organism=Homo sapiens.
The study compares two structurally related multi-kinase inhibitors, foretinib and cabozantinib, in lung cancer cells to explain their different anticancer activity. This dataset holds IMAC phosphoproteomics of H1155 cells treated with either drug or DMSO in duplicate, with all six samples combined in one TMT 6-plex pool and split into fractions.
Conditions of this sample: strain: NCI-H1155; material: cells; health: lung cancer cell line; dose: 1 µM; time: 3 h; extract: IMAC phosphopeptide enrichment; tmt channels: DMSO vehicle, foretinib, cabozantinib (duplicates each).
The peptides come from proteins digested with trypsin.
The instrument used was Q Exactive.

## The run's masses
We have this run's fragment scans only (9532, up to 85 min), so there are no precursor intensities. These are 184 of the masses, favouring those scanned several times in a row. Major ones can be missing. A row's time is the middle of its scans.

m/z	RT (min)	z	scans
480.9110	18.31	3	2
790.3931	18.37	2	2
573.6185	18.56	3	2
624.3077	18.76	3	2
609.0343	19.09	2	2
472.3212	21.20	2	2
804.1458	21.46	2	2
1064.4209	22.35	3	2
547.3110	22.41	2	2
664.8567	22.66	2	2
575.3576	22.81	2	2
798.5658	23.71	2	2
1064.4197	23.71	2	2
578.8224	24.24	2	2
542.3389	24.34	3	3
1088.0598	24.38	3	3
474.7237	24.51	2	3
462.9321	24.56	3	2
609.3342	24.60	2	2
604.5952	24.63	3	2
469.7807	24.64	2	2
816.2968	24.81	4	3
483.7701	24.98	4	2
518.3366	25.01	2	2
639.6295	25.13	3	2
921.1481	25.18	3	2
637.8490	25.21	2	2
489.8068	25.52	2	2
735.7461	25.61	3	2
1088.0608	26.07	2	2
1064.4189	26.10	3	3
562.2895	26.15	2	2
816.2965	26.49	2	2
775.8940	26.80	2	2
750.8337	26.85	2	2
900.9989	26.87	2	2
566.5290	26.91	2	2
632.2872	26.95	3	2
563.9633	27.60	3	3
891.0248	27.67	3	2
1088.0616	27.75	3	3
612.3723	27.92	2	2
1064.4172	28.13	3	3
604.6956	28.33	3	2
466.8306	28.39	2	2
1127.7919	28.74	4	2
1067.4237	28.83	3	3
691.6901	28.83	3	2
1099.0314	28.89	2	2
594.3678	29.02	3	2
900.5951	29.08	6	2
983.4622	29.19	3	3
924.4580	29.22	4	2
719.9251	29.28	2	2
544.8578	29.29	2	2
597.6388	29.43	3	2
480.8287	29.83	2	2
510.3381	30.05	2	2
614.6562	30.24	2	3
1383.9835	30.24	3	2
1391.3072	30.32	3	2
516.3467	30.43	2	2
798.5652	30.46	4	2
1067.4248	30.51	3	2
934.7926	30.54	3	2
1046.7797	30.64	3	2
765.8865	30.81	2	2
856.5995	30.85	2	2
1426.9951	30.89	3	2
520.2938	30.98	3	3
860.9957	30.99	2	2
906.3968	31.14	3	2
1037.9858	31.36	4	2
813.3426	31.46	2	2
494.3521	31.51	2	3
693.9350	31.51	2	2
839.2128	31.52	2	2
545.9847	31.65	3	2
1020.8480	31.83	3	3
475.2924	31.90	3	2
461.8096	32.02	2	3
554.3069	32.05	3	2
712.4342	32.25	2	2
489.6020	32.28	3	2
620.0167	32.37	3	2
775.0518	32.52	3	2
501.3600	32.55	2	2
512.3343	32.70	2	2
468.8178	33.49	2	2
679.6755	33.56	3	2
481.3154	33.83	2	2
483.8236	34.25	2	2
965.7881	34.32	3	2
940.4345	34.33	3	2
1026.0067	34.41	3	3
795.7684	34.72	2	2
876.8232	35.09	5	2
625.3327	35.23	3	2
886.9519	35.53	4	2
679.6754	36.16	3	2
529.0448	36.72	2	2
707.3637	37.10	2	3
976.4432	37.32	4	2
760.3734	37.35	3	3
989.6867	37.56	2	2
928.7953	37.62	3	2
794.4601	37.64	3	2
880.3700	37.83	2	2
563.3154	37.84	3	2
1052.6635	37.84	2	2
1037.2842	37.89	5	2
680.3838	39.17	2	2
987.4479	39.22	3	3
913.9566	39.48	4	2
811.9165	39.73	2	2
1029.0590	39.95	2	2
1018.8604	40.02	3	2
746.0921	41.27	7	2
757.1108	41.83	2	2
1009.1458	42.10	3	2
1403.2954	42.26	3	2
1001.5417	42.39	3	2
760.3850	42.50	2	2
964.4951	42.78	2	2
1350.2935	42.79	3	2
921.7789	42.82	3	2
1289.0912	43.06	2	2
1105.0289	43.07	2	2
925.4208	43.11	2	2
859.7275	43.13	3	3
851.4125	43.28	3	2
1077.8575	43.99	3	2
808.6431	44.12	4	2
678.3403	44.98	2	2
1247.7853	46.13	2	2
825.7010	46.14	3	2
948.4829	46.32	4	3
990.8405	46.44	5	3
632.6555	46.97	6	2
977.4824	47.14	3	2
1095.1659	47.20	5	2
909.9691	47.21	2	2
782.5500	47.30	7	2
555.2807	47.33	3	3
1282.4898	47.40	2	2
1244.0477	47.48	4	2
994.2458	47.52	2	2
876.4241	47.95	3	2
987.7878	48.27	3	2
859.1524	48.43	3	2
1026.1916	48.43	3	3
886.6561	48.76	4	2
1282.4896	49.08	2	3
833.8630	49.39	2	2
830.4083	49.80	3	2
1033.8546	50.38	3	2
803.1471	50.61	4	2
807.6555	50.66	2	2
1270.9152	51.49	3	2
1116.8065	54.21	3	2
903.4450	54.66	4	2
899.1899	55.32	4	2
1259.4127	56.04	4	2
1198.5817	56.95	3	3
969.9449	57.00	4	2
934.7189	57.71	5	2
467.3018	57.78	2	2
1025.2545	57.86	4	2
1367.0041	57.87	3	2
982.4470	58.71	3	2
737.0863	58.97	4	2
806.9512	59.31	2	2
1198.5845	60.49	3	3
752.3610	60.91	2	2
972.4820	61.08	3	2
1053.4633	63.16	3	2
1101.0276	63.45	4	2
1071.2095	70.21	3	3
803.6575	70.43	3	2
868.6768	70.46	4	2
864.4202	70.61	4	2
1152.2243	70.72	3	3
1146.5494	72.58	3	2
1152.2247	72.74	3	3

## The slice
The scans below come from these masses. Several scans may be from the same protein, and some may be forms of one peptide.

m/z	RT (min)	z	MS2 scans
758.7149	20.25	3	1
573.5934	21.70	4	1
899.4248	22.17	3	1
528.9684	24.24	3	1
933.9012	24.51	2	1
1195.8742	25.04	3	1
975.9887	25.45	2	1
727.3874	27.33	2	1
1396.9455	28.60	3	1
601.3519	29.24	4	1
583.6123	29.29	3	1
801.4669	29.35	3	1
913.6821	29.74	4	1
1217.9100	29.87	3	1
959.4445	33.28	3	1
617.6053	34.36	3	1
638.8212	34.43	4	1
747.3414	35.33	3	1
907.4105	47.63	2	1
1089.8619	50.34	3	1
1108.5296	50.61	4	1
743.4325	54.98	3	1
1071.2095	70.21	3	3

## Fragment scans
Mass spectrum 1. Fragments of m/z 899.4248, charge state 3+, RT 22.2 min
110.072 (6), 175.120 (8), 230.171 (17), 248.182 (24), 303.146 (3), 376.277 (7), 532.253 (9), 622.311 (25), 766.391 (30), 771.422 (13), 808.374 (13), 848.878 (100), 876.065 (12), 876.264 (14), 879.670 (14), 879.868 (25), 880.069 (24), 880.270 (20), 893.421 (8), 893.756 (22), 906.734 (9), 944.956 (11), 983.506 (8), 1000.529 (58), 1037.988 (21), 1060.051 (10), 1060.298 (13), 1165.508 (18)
Peaks accounted for: y1 +R at 175.120 | y4 +FHY at 622.311 | y6 +AD at 808.374 | y11 at 1165.508 | y15++ at 848.878 | b6 at 1000.529 | b10++ at 766.391 | b15++ at 944.956 | b17++ +AD at 1037.988 | y4-NH3++ at 303.146 | b6-NH3 at 983.506 | precursor-H2O+++ at 893.421 | precursor-NH3+++ at 893.756 | DYRP internal at 532.253 | immonium H at 110.072 | intact tag at 230.171
Leading candidate: [TMT6plex]-RQEEIDYRPDGGAGDADFHYR, probable, 90%

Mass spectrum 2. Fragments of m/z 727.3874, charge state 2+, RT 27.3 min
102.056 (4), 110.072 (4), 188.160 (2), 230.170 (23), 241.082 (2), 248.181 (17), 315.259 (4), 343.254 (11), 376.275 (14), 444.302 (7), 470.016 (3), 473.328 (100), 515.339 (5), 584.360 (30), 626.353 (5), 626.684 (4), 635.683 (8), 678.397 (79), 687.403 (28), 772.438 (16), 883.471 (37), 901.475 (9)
Peaks accounted for: y1 +K[TMT6plex] at 376.275 | y2 +P at 473.328 | y5 +PSD at 772.438 | b1 +[TMT6plex]-L at 343.254 | b2 +T at 444.302 | b3 +A at 515.339 | b4-H3PO4 at 584.360 | b7-H3PO4 at 883.471 | a1 at 315.259 | precursor-H3PO4++ at 678.397 | intact tag at 230.170
Leading candidate: [TMT6plex]-LTAS[Phospho]PSDPK[TMT6plex], secure, 99%

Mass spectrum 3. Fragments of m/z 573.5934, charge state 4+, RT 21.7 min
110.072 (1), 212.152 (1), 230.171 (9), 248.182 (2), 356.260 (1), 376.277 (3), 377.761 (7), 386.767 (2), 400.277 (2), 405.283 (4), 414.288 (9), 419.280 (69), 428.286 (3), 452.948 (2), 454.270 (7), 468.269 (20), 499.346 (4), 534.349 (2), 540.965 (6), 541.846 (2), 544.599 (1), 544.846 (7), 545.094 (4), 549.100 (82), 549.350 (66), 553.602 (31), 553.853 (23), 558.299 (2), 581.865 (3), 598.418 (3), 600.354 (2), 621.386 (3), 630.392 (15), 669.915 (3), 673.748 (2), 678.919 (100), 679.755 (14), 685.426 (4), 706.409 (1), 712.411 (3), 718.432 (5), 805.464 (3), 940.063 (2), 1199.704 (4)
Peaks accounted for: y1 +K[TMT6plex] at 376.277 | y3 +SA at 534.349 | y5 +PS at 718.432 | y6 +S at 805.464 | y7++ +K[TMT6plex] at 581.865 | y8++ +P at 630.392 | y9++ +P at 678.919 | y9+++ at 452.948 | b2 +[TMT6plex]-VA at 400.277 | b3 +V at 499.346 | b4 +V at 598.418 | b5++ +R at 377.761 | b6++ +T[Phospho] at 468.269 | y9-H2O++ at 669.915 | b6-H3PO4++ at 419.280 | precursor-H3PO4++++ at 549.100 | intact tag at 230.171 | precursor-H3PO4++++ isotope at 549.350
Leading candidate: [TMT6plex]-VAVVRT[Phospho]PPK[TMT6plex]SPSSAK[TMT6plex], secure, 99%

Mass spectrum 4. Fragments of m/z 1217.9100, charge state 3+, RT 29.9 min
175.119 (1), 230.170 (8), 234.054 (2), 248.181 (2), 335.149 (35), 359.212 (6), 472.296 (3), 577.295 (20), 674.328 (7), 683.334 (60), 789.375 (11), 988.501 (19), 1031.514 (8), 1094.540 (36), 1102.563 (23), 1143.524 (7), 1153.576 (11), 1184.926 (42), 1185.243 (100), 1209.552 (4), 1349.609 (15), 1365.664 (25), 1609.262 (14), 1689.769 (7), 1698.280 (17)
Peaks accounted for: y1 +R at 175.119 | y2 +C[Carbamidomethyl] at 335.149 | y8 at 1153.576 | y8++ at 577.295 | y10 +PD at 1365.664 | y10++ at 683.334 | y12++ +PD at 789.375 | b1 +[TMT6plex]-E at 359.212 | b2 +L at 472.296 | b9 at 1349.609 | b15++ at 1143.524 | y10-H2O++ at 674.328 | y16-H3PO4++ at 1102.563 | b13-H3PO4++ at 988.501 | b15-H3PO4++ at 1094.540 | precursor-H3PO4+++ at 1184.926 | intact tag at 230.170
Leading candidate: [TMT6plex]-ELSQC[Carbamidomethyl]NC[Carbamidomethyl]IDLSK[TMT6plex]S[Phospho]PDPDK[TMT6plex]STGTDC[Carbamidomethyl]R as its M+1 isotope, favoured, 80%; or [TMT6plex]-ELSQC[Carbamidomethyl]NC[Carbamidomethyl]IDLS[Phospho]K[TMT6plex]SPDPDK[TMT6plex]STGTDC[Carbamidomethyl]R as its M+1 isotope, outside chance, 10%
The fragments leave the site open.

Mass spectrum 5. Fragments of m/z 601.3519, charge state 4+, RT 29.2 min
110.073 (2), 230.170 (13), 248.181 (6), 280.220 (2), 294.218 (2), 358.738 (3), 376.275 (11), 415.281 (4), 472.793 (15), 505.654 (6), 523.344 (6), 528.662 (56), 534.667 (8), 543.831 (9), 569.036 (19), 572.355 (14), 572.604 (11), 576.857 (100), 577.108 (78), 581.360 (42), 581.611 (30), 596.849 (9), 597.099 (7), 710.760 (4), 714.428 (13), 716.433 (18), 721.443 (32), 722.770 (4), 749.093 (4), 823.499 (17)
Peaks accounted for: y1 +K[TMT6plex] at 376.275 | y2 +F at 523.344 | y4 +PT at 721.443 | b1++ +[TMT6plex]-K[TMT6plex] at 294.218 | b3++ +LE at 415.281 | b4++ +D at 472.793 | b7+++ +VK[TMT6plex]N at 505.654 | precursor-H3PO4++++ at 576.857 | precursor-H2O++++ at 596.849 | precursor-NH3++++ at 597.099 | intact tag at 230.170 | precursor-H3PO4++++ isotope at 577.108
Leading candidate: [TMT6plex]-K[TMT6plex]LEDVK[TMT6plex]NS[Phospho]PTFK[TMT6plex], secure, 99%

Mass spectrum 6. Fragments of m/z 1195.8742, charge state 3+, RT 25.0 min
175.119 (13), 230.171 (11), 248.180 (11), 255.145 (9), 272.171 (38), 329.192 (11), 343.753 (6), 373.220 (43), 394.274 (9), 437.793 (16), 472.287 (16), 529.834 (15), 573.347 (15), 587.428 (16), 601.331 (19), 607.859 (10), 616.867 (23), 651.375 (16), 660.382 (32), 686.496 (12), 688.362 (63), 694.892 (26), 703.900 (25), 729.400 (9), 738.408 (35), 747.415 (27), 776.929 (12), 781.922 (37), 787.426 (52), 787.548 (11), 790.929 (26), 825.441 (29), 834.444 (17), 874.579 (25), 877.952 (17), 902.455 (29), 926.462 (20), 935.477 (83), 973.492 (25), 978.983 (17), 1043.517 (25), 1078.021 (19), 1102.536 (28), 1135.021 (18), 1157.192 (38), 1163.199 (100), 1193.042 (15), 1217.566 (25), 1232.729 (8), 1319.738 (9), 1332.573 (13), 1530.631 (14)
Peaks accounted for: y1 +R at 175.119 | y2 +P at 272.171 | y3 +T at 373.220 | y4 +V at 472.287 | y5 +E at 601.331 | y6 +S at 688.362 | y7 +V at 787.426 | y8 +D at 902.455 | y9 +A at 973.492 | y10 +E at 1102.536 | y11 +D at 1217.566 | y12 +D at 1332.573 | b1 +[TMT6plex]-K[TMT6plex] at 587.428 | b2 +V at 686.496 | b2++ at 343.753 | b3 +T at 787.548 | b3++ at 394.274 | b4 +S at 874.579 | b4++ at 437.793 | b6++ +PS at 529.834 | b7++ +S at 573.347 | b8 +S at 1232.729 | b8++ at 616.867 | b9 +S at 1319.738 | b9++ at 660.382 | b10++ +S at 703.900 | b11++ +S at 747.415 | b12++ +S at 790.929 | b13++ +S at 834.444 | b14++ +S at 877.952 | b15++ +D at 935.477 | b16++ +S at 978.983 | b17++ +E at 1043.517 | y2-NH3 at 255.145 | y14-H3PO4 at 1530.631 | b8-H2O++ at 607.859 | b9-H2O++ at 651.375 | b10-H2O++ at 694.892 | b11-H2O++ at 738.408 | b12-H2O++ at 781.922 | b13-H2O++ at 825.441 | b15-H2O++ at 926.462 | b18-H3PO4++ at 1078.021 | b20-H3PO4++ at 1193.042 | intact tag at 230.171
Leading candidate: [TMT6plex]-K[TMT6plex]VTSPSSSSSSSSSDSES[Phospho]DDEADVSEVTPR as its M+1 isotope, probable, 95%

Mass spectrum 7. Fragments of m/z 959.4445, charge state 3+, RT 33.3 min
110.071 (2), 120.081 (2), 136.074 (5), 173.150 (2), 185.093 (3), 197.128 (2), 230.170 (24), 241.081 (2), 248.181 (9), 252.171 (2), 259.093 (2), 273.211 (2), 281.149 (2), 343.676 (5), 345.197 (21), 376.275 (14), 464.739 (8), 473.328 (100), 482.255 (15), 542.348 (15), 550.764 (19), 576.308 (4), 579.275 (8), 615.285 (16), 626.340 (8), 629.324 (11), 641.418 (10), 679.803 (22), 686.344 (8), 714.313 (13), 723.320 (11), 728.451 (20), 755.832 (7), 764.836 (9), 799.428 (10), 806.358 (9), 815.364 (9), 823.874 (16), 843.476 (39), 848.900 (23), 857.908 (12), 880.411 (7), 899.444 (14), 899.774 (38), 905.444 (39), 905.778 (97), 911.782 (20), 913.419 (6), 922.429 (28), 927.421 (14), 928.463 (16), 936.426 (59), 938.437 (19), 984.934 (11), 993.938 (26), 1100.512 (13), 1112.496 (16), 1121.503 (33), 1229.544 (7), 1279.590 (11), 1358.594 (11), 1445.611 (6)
Peaks accounted for: y1 +K[TMT6plex] at 376.275 | y2 +P at 473.328 | b1 +[TMT6plex]-D at 345.197 | b2 +H at 482.255 | b3 +F at 629.324 | b4 +G at 686.344 | b4++ at 343.676 | b5 +L at 799.428 | b6 +E at 928.463 | b6++ at 464.739 | b8 +GD at 1100.512 | b8++ at 550.764 | b9++ +E at 615.285 | b10 +E at 1358.594 | b10++ at 679.803 | b11++ +S at 723.320 | y3-H3PO4 at 542.348 | y4-H3PO4 at 641.418 | y5-H3PO4 at 728.451 | y6-H3PO4 at 843.476 | y12-H2O++ at 815.364 | b11-H2O++ at 714.313 | b12-H2O++ at 764.836 | EE-H2O internal at 241.081 | EE internal at 259.093 | immonium H at 110.071 | immonium F at 120.081 | intact tag at 230.170
Leading candidate: [TMT6plex]-DHFGLEGDEESTM[Oxidation]LEDSVS[Phospho]PK[TMT6plex], probable, 90%

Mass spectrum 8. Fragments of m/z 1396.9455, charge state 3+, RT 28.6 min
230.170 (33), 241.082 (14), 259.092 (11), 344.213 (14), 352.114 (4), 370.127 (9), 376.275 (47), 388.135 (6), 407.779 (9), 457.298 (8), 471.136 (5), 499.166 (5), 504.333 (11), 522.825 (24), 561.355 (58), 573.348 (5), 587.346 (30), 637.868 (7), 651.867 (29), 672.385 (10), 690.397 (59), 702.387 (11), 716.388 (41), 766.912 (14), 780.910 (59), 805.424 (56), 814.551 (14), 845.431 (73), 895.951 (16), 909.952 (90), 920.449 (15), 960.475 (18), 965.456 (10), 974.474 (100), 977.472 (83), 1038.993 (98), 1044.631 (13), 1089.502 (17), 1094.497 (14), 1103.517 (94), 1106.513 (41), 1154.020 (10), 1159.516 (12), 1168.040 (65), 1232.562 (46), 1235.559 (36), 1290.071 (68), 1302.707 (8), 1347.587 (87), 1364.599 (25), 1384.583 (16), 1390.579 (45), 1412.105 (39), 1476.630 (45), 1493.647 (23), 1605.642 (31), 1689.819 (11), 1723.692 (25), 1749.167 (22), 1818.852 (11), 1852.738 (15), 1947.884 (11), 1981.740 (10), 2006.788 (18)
Peaks accounted for: y1 +K[TMT6plex] at 376.275 | y2 +Q at 504.333 | y3 +G at 561.355 | y4 +E at 690.397 | y5 +D at 805.424 | y6 +D at 920.449 | y7 +G at 977.472 | y8 +E at 1106.513 | y9 +E at 1235.559 | y10 +E at 1364.599 | y11 +E at 1493.647 | y13 +DD at 1723.692 | y14 +E at 1852.738 | b1 +[TMT6plex]-N at 344.213 | b2 +L at 457.298 | b3 +K[TMT6plex] at 814.551 | b3++ at 407.779 | b5++ +TE at 522.825 | b6++ +E at 587.346 | b7++ +E at 651.867 | b8++ +E at 716.388 | b9++ +E at 780.910 | b10++ +E at 845.431 | b11++ +E at 909.952 | b12++ +E at 974.474 | b13++ +E at 1038.993 | b14++ +E at 1103.517 | b15++ +E at 1168.040 | b16++ +E at 1232.562 | b17++ +D at 1290.071 | b18++ +D at 1347.587 | b19++ +E at 1412.105 | b20++ +E at 1476.630 | y4-H2O at 672.385 | b15-NH3++ at 1159.516 | EE-H2O internal at 241.082 | EE internal at 259.092 | EEE-H2O internal at 370.127 | EEE internal at 388.135 | intact tag at 230.170
Leading candidate: [TMT6plex]-NLK[TMT6plex]TEEEEEEEEEEEEDDEEEEGDDEGQK[TMT6plex] as its M+2 isotope, secure, 99%

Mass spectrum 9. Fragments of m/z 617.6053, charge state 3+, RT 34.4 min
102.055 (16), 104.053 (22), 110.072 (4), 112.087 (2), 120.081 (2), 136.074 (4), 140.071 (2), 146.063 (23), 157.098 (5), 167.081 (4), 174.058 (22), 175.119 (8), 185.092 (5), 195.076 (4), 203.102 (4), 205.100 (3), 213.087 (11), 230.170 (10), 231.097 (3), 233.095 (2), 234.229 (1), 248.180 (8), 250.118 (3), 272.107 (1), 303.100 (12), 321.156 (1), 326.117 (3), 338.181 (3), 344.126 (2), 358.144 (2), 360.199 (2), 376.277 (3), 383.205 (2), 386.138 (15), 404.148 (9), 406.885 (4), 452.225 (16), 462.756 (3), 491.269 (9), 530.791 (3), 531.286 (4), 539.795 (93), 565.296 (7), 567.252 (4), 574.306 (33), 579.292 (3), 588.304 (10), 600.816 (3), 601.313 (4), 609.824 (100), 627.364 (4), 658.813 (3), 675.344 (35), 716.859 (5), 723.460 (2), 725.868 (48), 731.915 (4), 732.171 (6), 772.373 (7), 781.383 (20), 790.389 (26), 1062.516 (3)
Peaks accounted for: y1 +R at 175.119 | y2 +Y at 338.181 | y3 +N at 452.225 | y4 +D at 567.252 | y5++ +K[TMT6plex] at 462.756 | y6++ +G at 491.269 | y7++ +P at 539.795 | y9++ +AS[Phospho] at 658.813 | b1 +[Acetyl]-M at 174.058 | b2 +E at 303.100 | b3 +T at 404.148 | y2-NH3 at 321.156 | y7-H2O++ at 530.791 | y7-NH3++ at 531.286 | y8-H3PO4++ at 574.306 | y9-H3PO4++ at 609.824 | y10-H3PO4++ at 675.344 | y11-H3PO4++ at 725.868 | y12-H3PO4++ at 790.389 | b3-H2O at 386.138 | a1 at 146.063 | ET-CO internal at 203.102 | TM-CO internal at 205.100 | ET-H2O internal at 213.087 | ET internal at 231.097 | TM internal at 233.095 | PGK[TMT6plex]D internal at 627.364 | immonium E at 102.055 | immonium M at 104.053 | immonium R-NH3 at 112.087 | immonium Y at 136.074 | intact tag at 230.170
Leading candidate: [Acetyl]-METMAS[Phospho]PGK[TMT6plex]DNYR, secure, 99%

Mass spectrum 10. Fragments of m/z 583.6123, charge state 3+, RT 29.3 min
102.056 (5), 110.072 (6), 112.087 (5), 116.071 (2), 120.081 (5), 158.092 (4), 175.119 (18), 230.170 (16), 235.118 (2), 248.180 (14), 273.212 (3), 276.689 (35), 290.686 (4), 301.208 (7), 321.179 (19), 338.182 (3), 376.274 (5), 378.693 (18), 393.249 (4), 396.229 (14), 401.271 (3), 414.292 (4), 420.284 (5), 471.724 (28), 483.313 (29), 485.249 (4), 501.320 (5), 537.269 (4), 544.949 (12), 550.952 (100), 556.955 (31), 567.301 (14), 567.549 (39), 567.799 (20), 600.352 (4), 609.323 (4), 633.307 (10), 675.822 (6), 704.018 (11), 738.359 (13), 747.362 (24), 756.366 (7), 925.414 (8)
Peaks accounted for: y1 +R at 175.119 | y2 +Y at 338.182 | y3 +F at 485.249 | y4++ +R at 321.179 | y5++ +D at 378.693 | y7++ +GE at 471.724 | b1 +[TMT6plex]-A at 301.208 | b2 +I at 414.292 | y1-NH3 at 158.092 | y5-H2O at 738.359 | y7-NH3 at 925.414 | y11-H3PO4++ at 675.822 | b3-H3PO4 at 483.313 | a1 at 273.212 | precursor-H3PO4+++ at 550.952 | immonium E at 102.056 | immonium R-NH3 at 112.087 | immonium F at 120.081 | intact tag at 230.170
Leading candidate: [TMT6plex]-AIS[Phospho]PEGEDRFYR, secure, 99%

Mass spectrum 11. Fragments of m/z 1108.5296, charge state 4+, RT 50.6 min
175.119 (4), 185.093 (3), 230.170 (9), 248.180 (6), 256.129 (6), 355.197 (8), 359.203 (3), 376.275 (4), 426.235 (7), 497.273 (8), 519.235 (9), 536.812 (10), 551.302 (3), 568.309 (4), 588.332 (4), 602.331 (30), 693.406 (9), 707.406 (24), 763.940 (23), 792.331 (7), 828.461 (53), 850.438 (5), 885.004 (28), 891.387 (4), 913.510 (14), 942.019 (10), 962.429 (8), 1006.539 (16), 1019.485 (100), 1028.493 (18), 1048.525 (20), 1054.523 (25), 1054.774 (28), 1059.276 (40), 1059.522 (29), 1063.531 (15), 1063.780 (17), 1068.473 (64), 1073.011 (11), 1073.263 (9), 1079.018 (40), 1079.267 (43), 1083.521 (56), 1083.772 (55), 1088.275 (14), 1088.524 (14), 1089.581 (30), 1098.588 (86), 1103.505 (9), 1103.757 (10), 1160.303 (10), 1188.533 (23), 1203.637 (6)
Peaks accounted for: y1 +R at 175.119 | y3 +PS at 359.203 | y4 +C[Carbamidomethyl] at 519.235 | y7 +GSE at 792.331 | y8 +V at 891.387 | y9 +A at 962.429 | y11 +PE at 1188.533 | y19++ at 1068.473 | b5++ at 536.812 | b6 +M at 1203.637 | b6++ at 602.331 | b8++ +PL at 707.406 | b9++ +L at 763.940 | b10++ +E at 828.461 | b11++ +L at 885.004 | b12++ +G at 913.510 | b13++ +G at 942.019 | b14++ +E at 1006.539 | y19-H3PO4++ at 1019.485 | b3-H2O at 568.309 | b16-H3PO4++ at 1098.588 | precursor-H3PO4++++ at 1083.521 | precursor-H2O++++ at 1103.505 | precursor-NH3++++ at 1103.757 | PS internal at 185.093 | intact tag at 230.170 | precursor-H3PO4++++ isotope at 1083.772
Leading candidate: [TMT6plex]-QNNEK[TMT6plex]MPLLELGGETT[Phospho]PPLSTERS[Phospho]PEAVGSEC[Carbamidomethyl]PSR as its M+2 isotope, favoured, 75%; or [TMT6plex]-QNNEK[TMT6plex]MPLLELGGETT[Phospho]PPLS[Phospho]TERSPEAVGSEC[Carbamidomethyl]PSR as its M+2 isotope, outside chance, 15%; or [TMT6plex]-QNNEK[TMT6plex]MPLLELGGETT[Phospho]PPLST[Phospho]ERSPEAVGSEC[Carbamidomethyl]PSR as its M+2 isotope, outside chance, 5%
The fragments leave the site open.

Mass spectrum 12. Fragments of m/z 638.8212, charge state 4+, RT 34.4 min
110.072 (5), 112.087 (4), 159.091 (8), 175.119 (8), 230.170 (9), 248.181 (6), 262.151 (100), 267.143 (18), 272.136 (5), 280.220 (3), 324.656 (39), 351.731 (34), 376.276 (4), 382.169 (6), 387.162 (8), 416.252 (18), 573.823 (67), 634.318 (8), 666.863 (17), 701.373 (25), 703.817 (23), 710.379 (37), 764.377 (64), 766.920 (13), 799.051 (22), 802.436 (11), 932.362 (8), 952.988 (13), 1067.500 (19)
Peaks accounted for: y1 +R at 175.119 | y2 +S at 262.151 | y4++ +RD at 267.143 | y5++ +D at 324.656 | y6++ +D at 382.169 | y12++ at 703.817 | b2++ +[TMT6plex]-K[TMT6plex]D at 351.731 | b3++ +E at 416.252 | b6++ +LSD at 573.823 | b7++ +W at 666.863 | b8++ +S at 710.379 | b9++ +L at 766.920 | b10++ +A at 802.436 | b13++ +GED at 952.988 | b16+++ +DRD at 764.377 | y8-NH3 at 932.362 | b8-H2O++ at 701.373 | precursor-H2O++++ at 634.318 | DR internal at 272.136 | DDR internal at 387.162 | immonium R-NH3 at 112.087 | immonium W at 159.091 | intact tag at 230.170
Leading candidate: [TMT6plex]-K[TMT6plex]DELSDWSLAGEDDRDSR, secure, 99%

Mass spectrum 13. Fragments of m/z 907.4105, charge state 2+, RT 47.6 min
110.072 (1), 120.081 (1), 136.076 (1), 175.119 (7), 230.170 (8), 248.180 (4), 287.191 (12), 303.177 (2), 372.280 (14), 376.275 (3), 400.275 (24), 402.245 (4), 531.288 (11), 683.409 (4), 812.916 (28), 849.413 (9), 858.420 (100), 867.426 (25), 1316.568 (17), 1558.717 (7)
Peaks accounted for: y1 +R at 175.119 | y2 +Q at 303.177 | y3 +V at 402.245 | y4 +E at 531.288 | b1 +[TMT6plex]-G at 287.191 | b2 +L at 400.275 | b4 +PW at 683.409 | y11-H3PO4 at 1316.568 | a2 at 372.280 | precursor-H3PO4++ at 858.420 | intact tag at 230.170
Leading candidate: [TMT6plex]-GLPWS[Phospho]C[Carbamidomethyl]SADEVQR, uncertain, 50%; or [TMT6plex]-GLPWSC[Carbamidomethyl]S[Phospho]ADEVQR, uncertain, 50%
The fragments leave the site open.

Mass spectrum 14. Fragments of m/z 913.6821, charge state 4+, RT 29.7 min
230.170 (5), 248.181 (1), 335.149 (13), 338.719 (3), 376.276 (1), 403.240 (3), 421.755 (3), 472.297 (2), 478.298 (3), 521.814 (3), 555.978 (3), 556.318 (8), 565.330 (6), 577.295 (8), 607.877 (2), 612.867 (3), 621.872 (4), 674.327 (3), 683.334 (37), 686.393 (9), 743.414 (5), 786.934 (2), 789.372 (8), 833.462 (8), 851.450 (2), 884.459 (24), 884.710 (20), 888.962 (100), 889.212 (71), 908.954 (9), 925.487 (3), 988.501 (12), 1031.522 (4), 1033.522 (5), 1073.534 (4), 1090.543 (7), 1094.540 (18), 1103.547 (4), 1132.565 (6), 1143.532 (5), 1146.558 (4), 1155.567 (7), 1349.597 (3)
Peaks accounted for: y2 +C[Carbamidomethyl]R at 335.149 | y8++ at 577.295 | y10++ +PD at 683.334 | y12++ +PD at 789.372 | b2 +[TMT6plex]-EL at 472.297 | b9 at 1349.597 | b15++ at 1143.532 | y10-H2O++ at 674.327 | b13-H3PO4++ at 988.501 | b15-H3PO4++ at 1094.540 | intact tag at 230.170
Leading candidate: [TMT6plex]-ELSQC[Carbamidomethyl]NC[Carbamidomethyl]IDLSK[TMT6plex]S[Phospho]PDPDK[TMT6plex]STGTDC[Carbamidomethyl]R as its M+1 isotope, favoured, 70%; or [TMT6plex]-ELSQC[Carbamidomethyl]NC[Carbamidomethyl]IDLS[Phospho]K[TMT6plex]SPDPDK[TMT6plex]STGTDC[Carbamidomethyl]R as its M+1 isotope, outside chance, 10%; or something else, outside chance, 20%
The fragments leave the site open.

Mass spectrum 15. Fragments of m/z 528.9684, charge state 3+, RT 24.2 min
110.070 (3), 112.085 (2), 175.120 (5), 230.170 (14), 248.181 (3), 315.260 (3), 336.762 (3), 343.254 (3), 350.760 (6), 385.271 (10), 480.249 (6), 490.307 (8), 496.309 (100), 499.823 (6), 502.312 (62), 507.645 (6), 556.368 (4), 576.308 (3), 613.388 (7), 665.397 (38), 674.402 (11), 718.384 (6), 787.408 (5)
Peaks accounted for: y1 +R at 175.120 | y5 at 576.308 | y7 +AA at 718.384 | b1 +[TMT6plex]-L at 343.254 | b2++ +K[TMT6plex] at 350.760 | y8-H3PO4 at 787.408 | b3-H3PO4++ at 385.271 | b6-H3PO4++ at 499.823 | b7-H3PO4++ at 556.368 | b8-H3PO4++ at 613.388 | a1 at 315.260 | precursor-H3PO4+++ at 496.309 | intact tag at 230.170
Leading candidate: [TMT6plex]-LK[TMT6plex]S[Phospho]AASLNSR, secure, 99%

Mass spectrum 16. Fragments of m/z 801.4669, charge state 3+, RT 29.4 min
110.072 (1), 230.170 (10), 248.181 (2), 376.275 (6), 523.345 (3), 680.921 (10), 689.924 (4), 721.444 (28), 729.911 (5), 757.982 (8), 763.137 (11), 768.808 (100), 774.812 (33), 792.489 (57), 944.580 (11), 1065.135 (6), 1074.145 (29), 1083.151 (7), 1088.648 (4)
The same neutral mass as scan 5, at another charge and at about the same time. Shared peaks include scan 5's y1, y2 and y4.
Peaks accounted for: y1 +K[TMT6plex] at 376.275 | y2 +F at 523.345 | y4 +PT at 721.444 | y8++ at 729.911 | b4 at 944.580 | b7++ +VK[TMT6plex]N at 757.982 | y8-H3PO4++ at 680.921 | b8-H3PO4++ at 792.489 | precursor-H3PO4+++ at 768.808 | intact tag at 230.170
Leading candidate: [TMT6plex]-K[TMT6plex]LEDVK[TMT6plex]NS[Phospho]PTFK[TMT6plex], probable, 90%

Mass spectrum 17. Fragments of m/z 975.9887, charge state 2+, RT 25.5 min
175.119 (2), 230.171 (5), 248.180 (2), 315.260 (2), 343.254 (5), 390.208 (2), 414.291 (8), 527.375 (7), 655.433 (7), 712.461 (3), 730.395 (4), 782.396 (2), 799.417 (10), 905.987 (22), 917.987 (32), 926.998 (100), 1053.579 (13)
Peaks accounted for: y1 +R at 175.119 | y3 +QS at 390.208 | y6 +PSR at 730.395 | b1 +[TMT6plex]-L at 343.254 | b2 +A at 414.291 | b3 +I at 527.375 | b4 +Q at 655.433 | b5 +G at 712.461 | b8 +PED at 1053.579 | y7-H3PO4 at 799.417 | a1 at 315.260 | intact tag at 230.171
Leading candidate: [TMT6plex]-LAIQGPEDS[Phospho]PSRQSR as its M+1 isotope, probable, 95%

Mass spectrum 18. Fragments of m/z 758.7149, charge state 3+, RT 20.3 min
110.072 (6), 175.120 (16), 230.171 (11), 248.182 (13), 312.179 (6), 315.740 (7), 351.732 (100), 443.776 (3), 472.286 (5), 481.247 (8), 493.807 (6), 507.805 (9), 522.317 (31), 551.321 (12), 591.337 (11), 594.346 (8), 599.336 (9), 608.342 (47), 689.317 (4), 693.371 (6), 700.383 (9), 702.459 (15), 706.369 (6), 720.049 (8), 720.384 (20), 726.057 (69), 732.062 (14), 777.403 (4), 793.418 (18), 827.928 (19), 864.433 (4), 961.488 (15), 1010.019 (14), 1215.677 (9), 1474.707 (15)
Peaks accounted for: y1 +R at 175.120 | y2 +H at 312.179 | y4 +PL at 522.317 | y5 +S[Phospho] at 689.317 | b2 +[TMT6plex]-K[TMT6plex]D at 702.459 | b2++ at 351.732 | b4++ +PS at 443.776 | b5++ +G at 472.286 | b6++ +A at 507.805 | b7++ +S at 551.321 | b8 +N at 1215.677 | b8++ at 608.342 | b10++ +PS at 700.383 | b12++ +AD at 793.418 | y5-H3PO4 at 591.337 | y6-H3PO4 at 706.369 | y7-H3PO4 at 777.403 | y8-H3PO4 at 864.433 | y9-H3PO4 at 961.488 | y9-H3PO4++ at 481.247 | y15-H3PO4 at 1474.707 | b8-H2O++ at 599.336 | b13-H3PO4++ at 827.928 | precursor-H3PO4+++ at 726.057 | immonium H at 110.072 | intact tag at 230.171
Leading candidate: [TMT6plex]-K[TMT6plex]DPSGASNPSADS[Phospho]PLHR, secure, 99%

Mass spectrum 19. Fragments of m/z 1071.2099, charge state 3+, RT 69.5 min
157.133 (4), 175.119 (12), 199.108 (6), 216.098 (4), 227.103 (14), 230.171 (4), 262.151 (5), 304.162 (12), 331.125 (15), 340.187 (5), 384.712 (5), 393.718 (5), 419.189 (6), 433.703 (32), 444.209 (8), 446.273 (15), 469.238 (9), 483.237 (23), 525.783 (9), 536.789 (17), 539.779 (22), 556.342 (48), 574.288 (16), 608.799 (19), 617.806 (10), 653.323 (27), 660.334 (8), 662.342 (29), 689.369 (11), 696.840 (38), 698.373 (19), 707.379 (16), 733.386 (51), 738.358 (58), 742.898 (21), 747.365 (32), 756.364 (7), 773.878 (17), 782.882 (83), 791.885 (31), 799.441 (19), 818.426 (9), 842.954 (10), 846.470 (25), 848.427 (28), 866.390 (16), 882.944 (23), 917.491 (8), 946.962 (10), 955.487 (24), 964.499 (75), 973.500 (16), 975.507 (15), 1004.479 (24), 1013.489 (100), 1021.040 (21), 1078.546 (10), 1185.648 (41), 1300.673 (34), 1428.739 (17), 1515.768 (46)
Peaks accounted for: none made
Leading candidate: unidentified

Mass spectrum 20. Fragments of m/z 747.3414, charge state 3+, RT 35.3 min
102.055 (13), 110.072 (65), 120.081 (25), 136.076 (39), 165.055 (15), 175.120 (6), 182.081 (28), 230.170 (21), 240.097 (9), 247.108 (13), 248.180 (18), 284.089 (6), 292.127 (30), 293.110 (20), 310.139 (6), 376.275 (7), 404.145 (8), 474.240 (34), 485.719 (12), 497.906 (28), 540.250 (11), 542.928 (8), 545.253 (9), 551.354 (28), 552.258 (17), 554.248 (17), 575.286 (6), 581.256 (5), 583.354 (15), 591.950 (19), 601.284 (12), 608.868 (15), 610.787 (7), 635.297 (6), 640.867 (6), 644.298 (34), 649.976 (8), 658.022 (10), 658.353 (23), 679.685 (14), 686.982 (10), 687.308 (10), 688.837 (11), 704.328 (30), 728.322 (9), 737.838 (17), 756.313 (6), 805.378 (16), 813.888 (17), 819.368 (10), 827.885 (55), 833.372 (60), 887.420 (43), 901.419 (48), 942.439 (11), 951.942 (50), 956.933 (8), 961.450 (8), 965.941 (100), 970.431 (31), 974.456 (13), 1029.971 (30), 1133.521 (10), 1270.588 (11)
Peaks accounted for: y1 +Y at 182.081 | y2 +Q at 310.139 | y8 at 1133.521 | y9 +H at 1270.588 | b2 +[TMT6plex]-ED at 474.240 | b3 +T at 575.286 | b4 +E at 704.328 | b5 +E at 833.372 | b6 +H at 970.431 | b6++ at 485.719 | b7++ +H at 554.248 | b8++ +L at 610.787 | b9++ +R at 688.837 | b11++ +DY at 827.885 | b12++ +F at 901.419 | b13++ +E at 965.941 | b14++ +Q at 1029.971 | y2-H2O at 292.127 | y2-NH3 at 293.110 | b10-NH3++ at 737.838 | b11-NH3++ at 819.368 | b13-H2O++ at 956.933 | a5 at 805.378 | a6 at 942.439 | immonium E at 102.055 | immonium H at 110.072 | immonium F at 120.081 | immonium Y at 136.076 | intact tag at 230.170
Leading candidate: [TMT6plex]-EDTEEHHLRDYFEQY, secure, 99%

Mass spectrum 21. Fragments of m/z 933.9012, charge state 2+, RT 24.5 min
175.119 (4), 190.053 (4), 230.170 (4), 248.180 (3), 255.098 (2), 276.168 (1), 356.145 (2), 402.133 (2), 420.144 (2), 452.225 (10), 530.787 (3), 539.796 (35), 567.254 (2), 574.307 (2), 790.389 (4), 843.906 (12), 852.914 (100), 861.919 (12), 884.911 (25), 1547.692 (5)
Against scan 9, this peptide measures about 15.99 Da heavier. Shared peaks include that scan's y1, y3, y4 and y7++. Moved by the same mass: that scan's b1 to 190.053, b3 to 420.144.
Peaks accounted for: y1 +R at 175.119 | y3 +NY at 452.225 | y4 +D at 567.254 | y7++ +PGK[TMT6plex] at 539.796 | b1 +[Acetyl]-M[Oxidation] at 190.053 | b3 +ET at 420.144 | y7-H2O++ at 530.787 | y8-H3PO4++ at 574.307 | y12-H3PO4++ at 790.389 | b2-CH4SO at 255.098 | b3-CH4SO at 356.145 | b3-H2O at 402.133 | precursor-H3PO4++ at 884.911 | intact tag at 230.170
Leading candidate: [Acetyl]-M[Oxidation]ETMAS[Phospho]PGK[TMT6plex]DNYR, secure, 99%

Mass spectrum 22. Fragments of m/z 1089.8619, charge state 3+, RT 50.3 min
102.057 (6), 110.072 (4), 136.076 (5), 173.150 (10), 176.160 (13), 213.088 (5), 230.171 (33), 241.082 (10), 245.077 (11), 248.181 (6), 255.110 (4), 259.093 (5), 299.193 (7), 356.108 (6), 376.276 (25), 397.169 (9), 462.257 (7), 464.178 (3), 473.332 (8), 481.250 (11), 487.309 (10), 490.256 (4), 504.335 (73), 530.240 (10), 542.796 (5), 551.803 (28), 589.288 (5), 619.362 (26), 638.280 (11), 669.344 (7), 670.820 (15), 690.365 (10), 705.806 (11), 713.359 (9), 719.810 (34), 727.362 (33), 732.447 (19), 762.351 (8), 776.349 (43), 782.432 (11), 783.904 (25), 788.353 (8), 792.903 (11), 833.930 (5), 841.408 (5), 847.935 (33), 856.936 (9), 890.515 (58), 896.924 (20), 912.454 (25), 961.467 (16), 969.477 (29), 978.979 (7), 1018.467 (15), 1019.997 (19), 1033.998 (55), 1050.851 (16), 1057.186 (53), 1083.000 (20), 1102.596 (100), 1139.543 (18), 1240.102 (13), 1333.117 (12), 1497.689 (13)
Peaks accounted for: y1 +K[TMT6plex] at 376.276 | y2 +Q at 504.335 | y3 +D at 619.362 | y4 +L at 732.447 | y6 +GT at 890.515 | y8 +PD at 1102.596 | y8++ at 551.803 | b1 +[TMT6plex]-S[Phospho] at 397.169 | b6++ at 530.240 | b8++ +SE at 638.280 | b9++ +Y at 719.810 | b10++ +L at 776.349 | b12++ +LQ at 896.924 | b14++ +EN at 1018.467 | y2-NH3 at 487.309 | y8-H2O++ at 542.796 | b2-H3PO4 at 462.257 | b4-H3PO4 at 690.365 | b6-H3PO4++ at 481.250 | b8-H3PO4++ at 589.288 | b9-H3PO4++ at 670.820 | b10-H3PO4++ at 727.362 | b11-H3PO4++ at 783.904 | b12-H3PO4++ at 847.935 | b13-H3PO4++ at 912.454 | b14-H3PO4++ at 969.477 | b15-H3PO4++ at 1033.998 | b21-H3PO4++ at 1333.117 | PD internal at 213.088 | immonium E at 102.057 | immonium Y at 136.076 | intact tag at 230.171
Leading candidate: [TMT6plex]-S[Phospho]YIDRDSEYLLQENEPDGTLDQK[TMT6plex] as its M+1 isotope, probable, 90%

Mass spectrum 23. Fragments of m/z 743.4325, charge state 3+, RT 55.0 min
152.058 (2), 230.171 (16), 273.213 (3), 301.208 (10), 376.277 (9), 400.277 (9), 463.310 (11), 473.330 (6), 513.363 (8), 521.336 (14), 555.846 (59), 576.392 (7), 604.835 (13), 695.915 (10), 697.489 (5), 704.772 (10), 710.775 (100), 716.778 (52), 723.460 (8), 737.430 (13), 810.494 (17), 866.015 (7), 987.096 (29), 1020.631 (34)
Peaks accounted for: y1 +K[TMT6plex] at 376.277 | y2 +S at 463.310 | y3 +L at 576.392 | y4 +F at 723.460 | y5 +S at 810.494 | y7 +PI at 1020.631 | b1 +[TMT6plex]-A at 301.208 | b2 +V at 400.277 | b3 +L at 513.363 | b5 +IA at 697.489 | b8++ +STR at 521.336 | b9++ +S[Phospho] at 604.835 | b9-H3PO4++ at 555.846 | a1 at 273.213 | precursor-H3PO4+++ at 710.775 | precursor-H2O+++ at 737.430 | intact tag at 230.171
Leading candidate: [TMT6plex]-AVLIASTRS[Phospho]PISFLSK[TMT6plex], secure, 98%

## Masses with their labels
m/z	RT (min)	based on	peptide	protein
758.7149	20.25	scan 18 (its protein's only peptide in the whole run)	[TMT6plex]-K[TMT6plex]DPSGASNPSADS[Phospho]PLHR	FOXA1 (rests on one peptide)
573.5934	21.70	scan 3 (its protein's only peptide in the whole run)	[TMT6plex]-VAVVRT[Phospho]PPK[TMT6plex]SPSSAK[TMT6plex]	MAPT (rests on one peptide)
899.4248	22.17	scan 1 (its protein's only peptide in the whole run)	[TMT6plex]-RQEEIDYRPDGGAGDADFHYR	CLCC1 (rests on one peptide)
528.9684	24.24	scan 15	[TMT6plex]-LK[TMT6plex]S[Phospho]AASLNSR	PRSS1 of Bos taurus, a contaminant
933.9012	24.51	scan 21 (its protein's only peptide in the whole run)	[Acetyl]-M[Oxidation]ETMAS[Phospho]PGK[TMT6plex]DNYR	KPNA6 (rests on one peptide)
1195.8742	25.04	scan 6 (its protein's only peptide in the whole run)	[TMT6plex]-K[TMT6plex]VTSPSSSSSSSSSDSES[Phospho]DDEADVSEVTPR as its M+1 isotope	NDUFV3 (rests on one peptide)
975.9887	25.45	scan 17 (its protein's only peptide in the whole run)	[TMT6plex]-LAIQGPEDS[Phospho]PSRQSR as its M+1 isotope	MLF2 (rests on one peptide)
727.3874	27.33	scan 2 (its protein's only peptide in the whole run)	[TMT6plex]-LTAS[Phospho]PSDPK[TMT6plex]	ASXL2 (rests on one peptide)
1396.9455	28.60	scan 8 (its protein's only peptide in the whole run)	[TMT6plex]-NLK[TMT6plex]TEEEEEEEEEEEEDDEEEEGDDEGQK[TMT6plex] as its M+2 isotope	ACIN1 (rests on one peptide)
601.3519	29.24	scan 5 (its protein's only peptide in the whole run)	[TMT6plex]-K[TMT6plex]LEDVK[TMT6plex]NS[Phospho]PTFK[TMT6plex]	TPD52 (rests on one peptide)
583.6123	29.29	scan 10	[TMT6plex]-AIS[Phospho]PEGEDRFYR	ARHGAP32
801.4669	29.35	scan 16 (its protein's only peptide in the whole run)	[TMT6plex]-K[TMT6plex]LEDVK[TMT6plex]NS[Phospho]PTFK[TMT6plex]	TPD52 (rests on one peptide)
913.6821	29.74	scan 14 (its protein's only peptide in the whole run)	[TMT6plex]-ELSQC[Carbamidomethyl]NC[Carbamidomethyl]IDLSK[TMT6plex]S[Phospho]PDPDK[TMT6plex]STGTDC[Carbamidomethyl]R as its M+1 isotope (uncertain)	TUT4, if the peptide is right (rests on one peptide)
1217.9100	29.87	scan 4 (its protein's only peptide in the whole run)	[TMT6plex]-ELSQC[Carbamidomethyl]NC[Carbamidomethyl]IDLSK[TMT6plex]S[Phospho]PDPDK[TMT6plex]STGTDC[Carbamidomethyl]R as its M+1 isotope (site uncertain)	TUT4 (rests on one peptide)
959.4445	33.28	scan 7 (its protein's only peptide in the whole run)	[TMT6plex]-DHFGLEGDEESTM[Oxidation]LEDSVS[Phospho]PK[TMT6plex]	TLN1 (rests on one peptide)
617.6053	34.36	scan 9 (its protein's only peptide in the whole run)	[Acetyl]-METMAS[Phospho]PGK[TMT6plex]DNYR	KPNA6 (rests on one peptide)
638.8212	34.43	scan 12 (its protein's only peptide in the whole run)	[TMT6plex]-K[TMT6plex]DELSDWSLAGEDDRDSR	FXR1 (rests on one peptide)
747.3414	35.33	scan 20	[TMT6plex]-EDTEEHHLRDYFEQY	HNRNPA1 (or a close relative)
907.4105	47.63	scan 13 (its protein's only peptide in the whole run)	[TMT6plex]-GLPWS[Phospho]C[Carbamidomethyl]SADEVQR (site uncertain)	HNRNPH1 (rests on one peptide)
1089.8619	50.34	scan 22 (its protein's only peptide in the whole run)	[TMT6plex]-S[Phospho]YIDRDSEYLLQENEPDGTLDQK[TMT6plex] as its M+1 isotope	DHX36 (rests on one peptide)
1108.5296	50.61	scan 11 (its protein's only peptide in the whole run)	[TMT6plex]-QNNEK[TMT6plex]MPLLELGGETT[Phospho]PPLSTERS[Phospho]PEAVGSEC[Carbamidomethyl]PSR as its M+2 isotope (site uncertain)	CRYBG1 (rests on one peptide)
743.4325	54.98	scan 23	[TMT6plex]-AVLIASTRS[Phospho]PISFLSK[TMT6plex]	MICAL3
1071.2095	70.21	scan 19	not assigned	-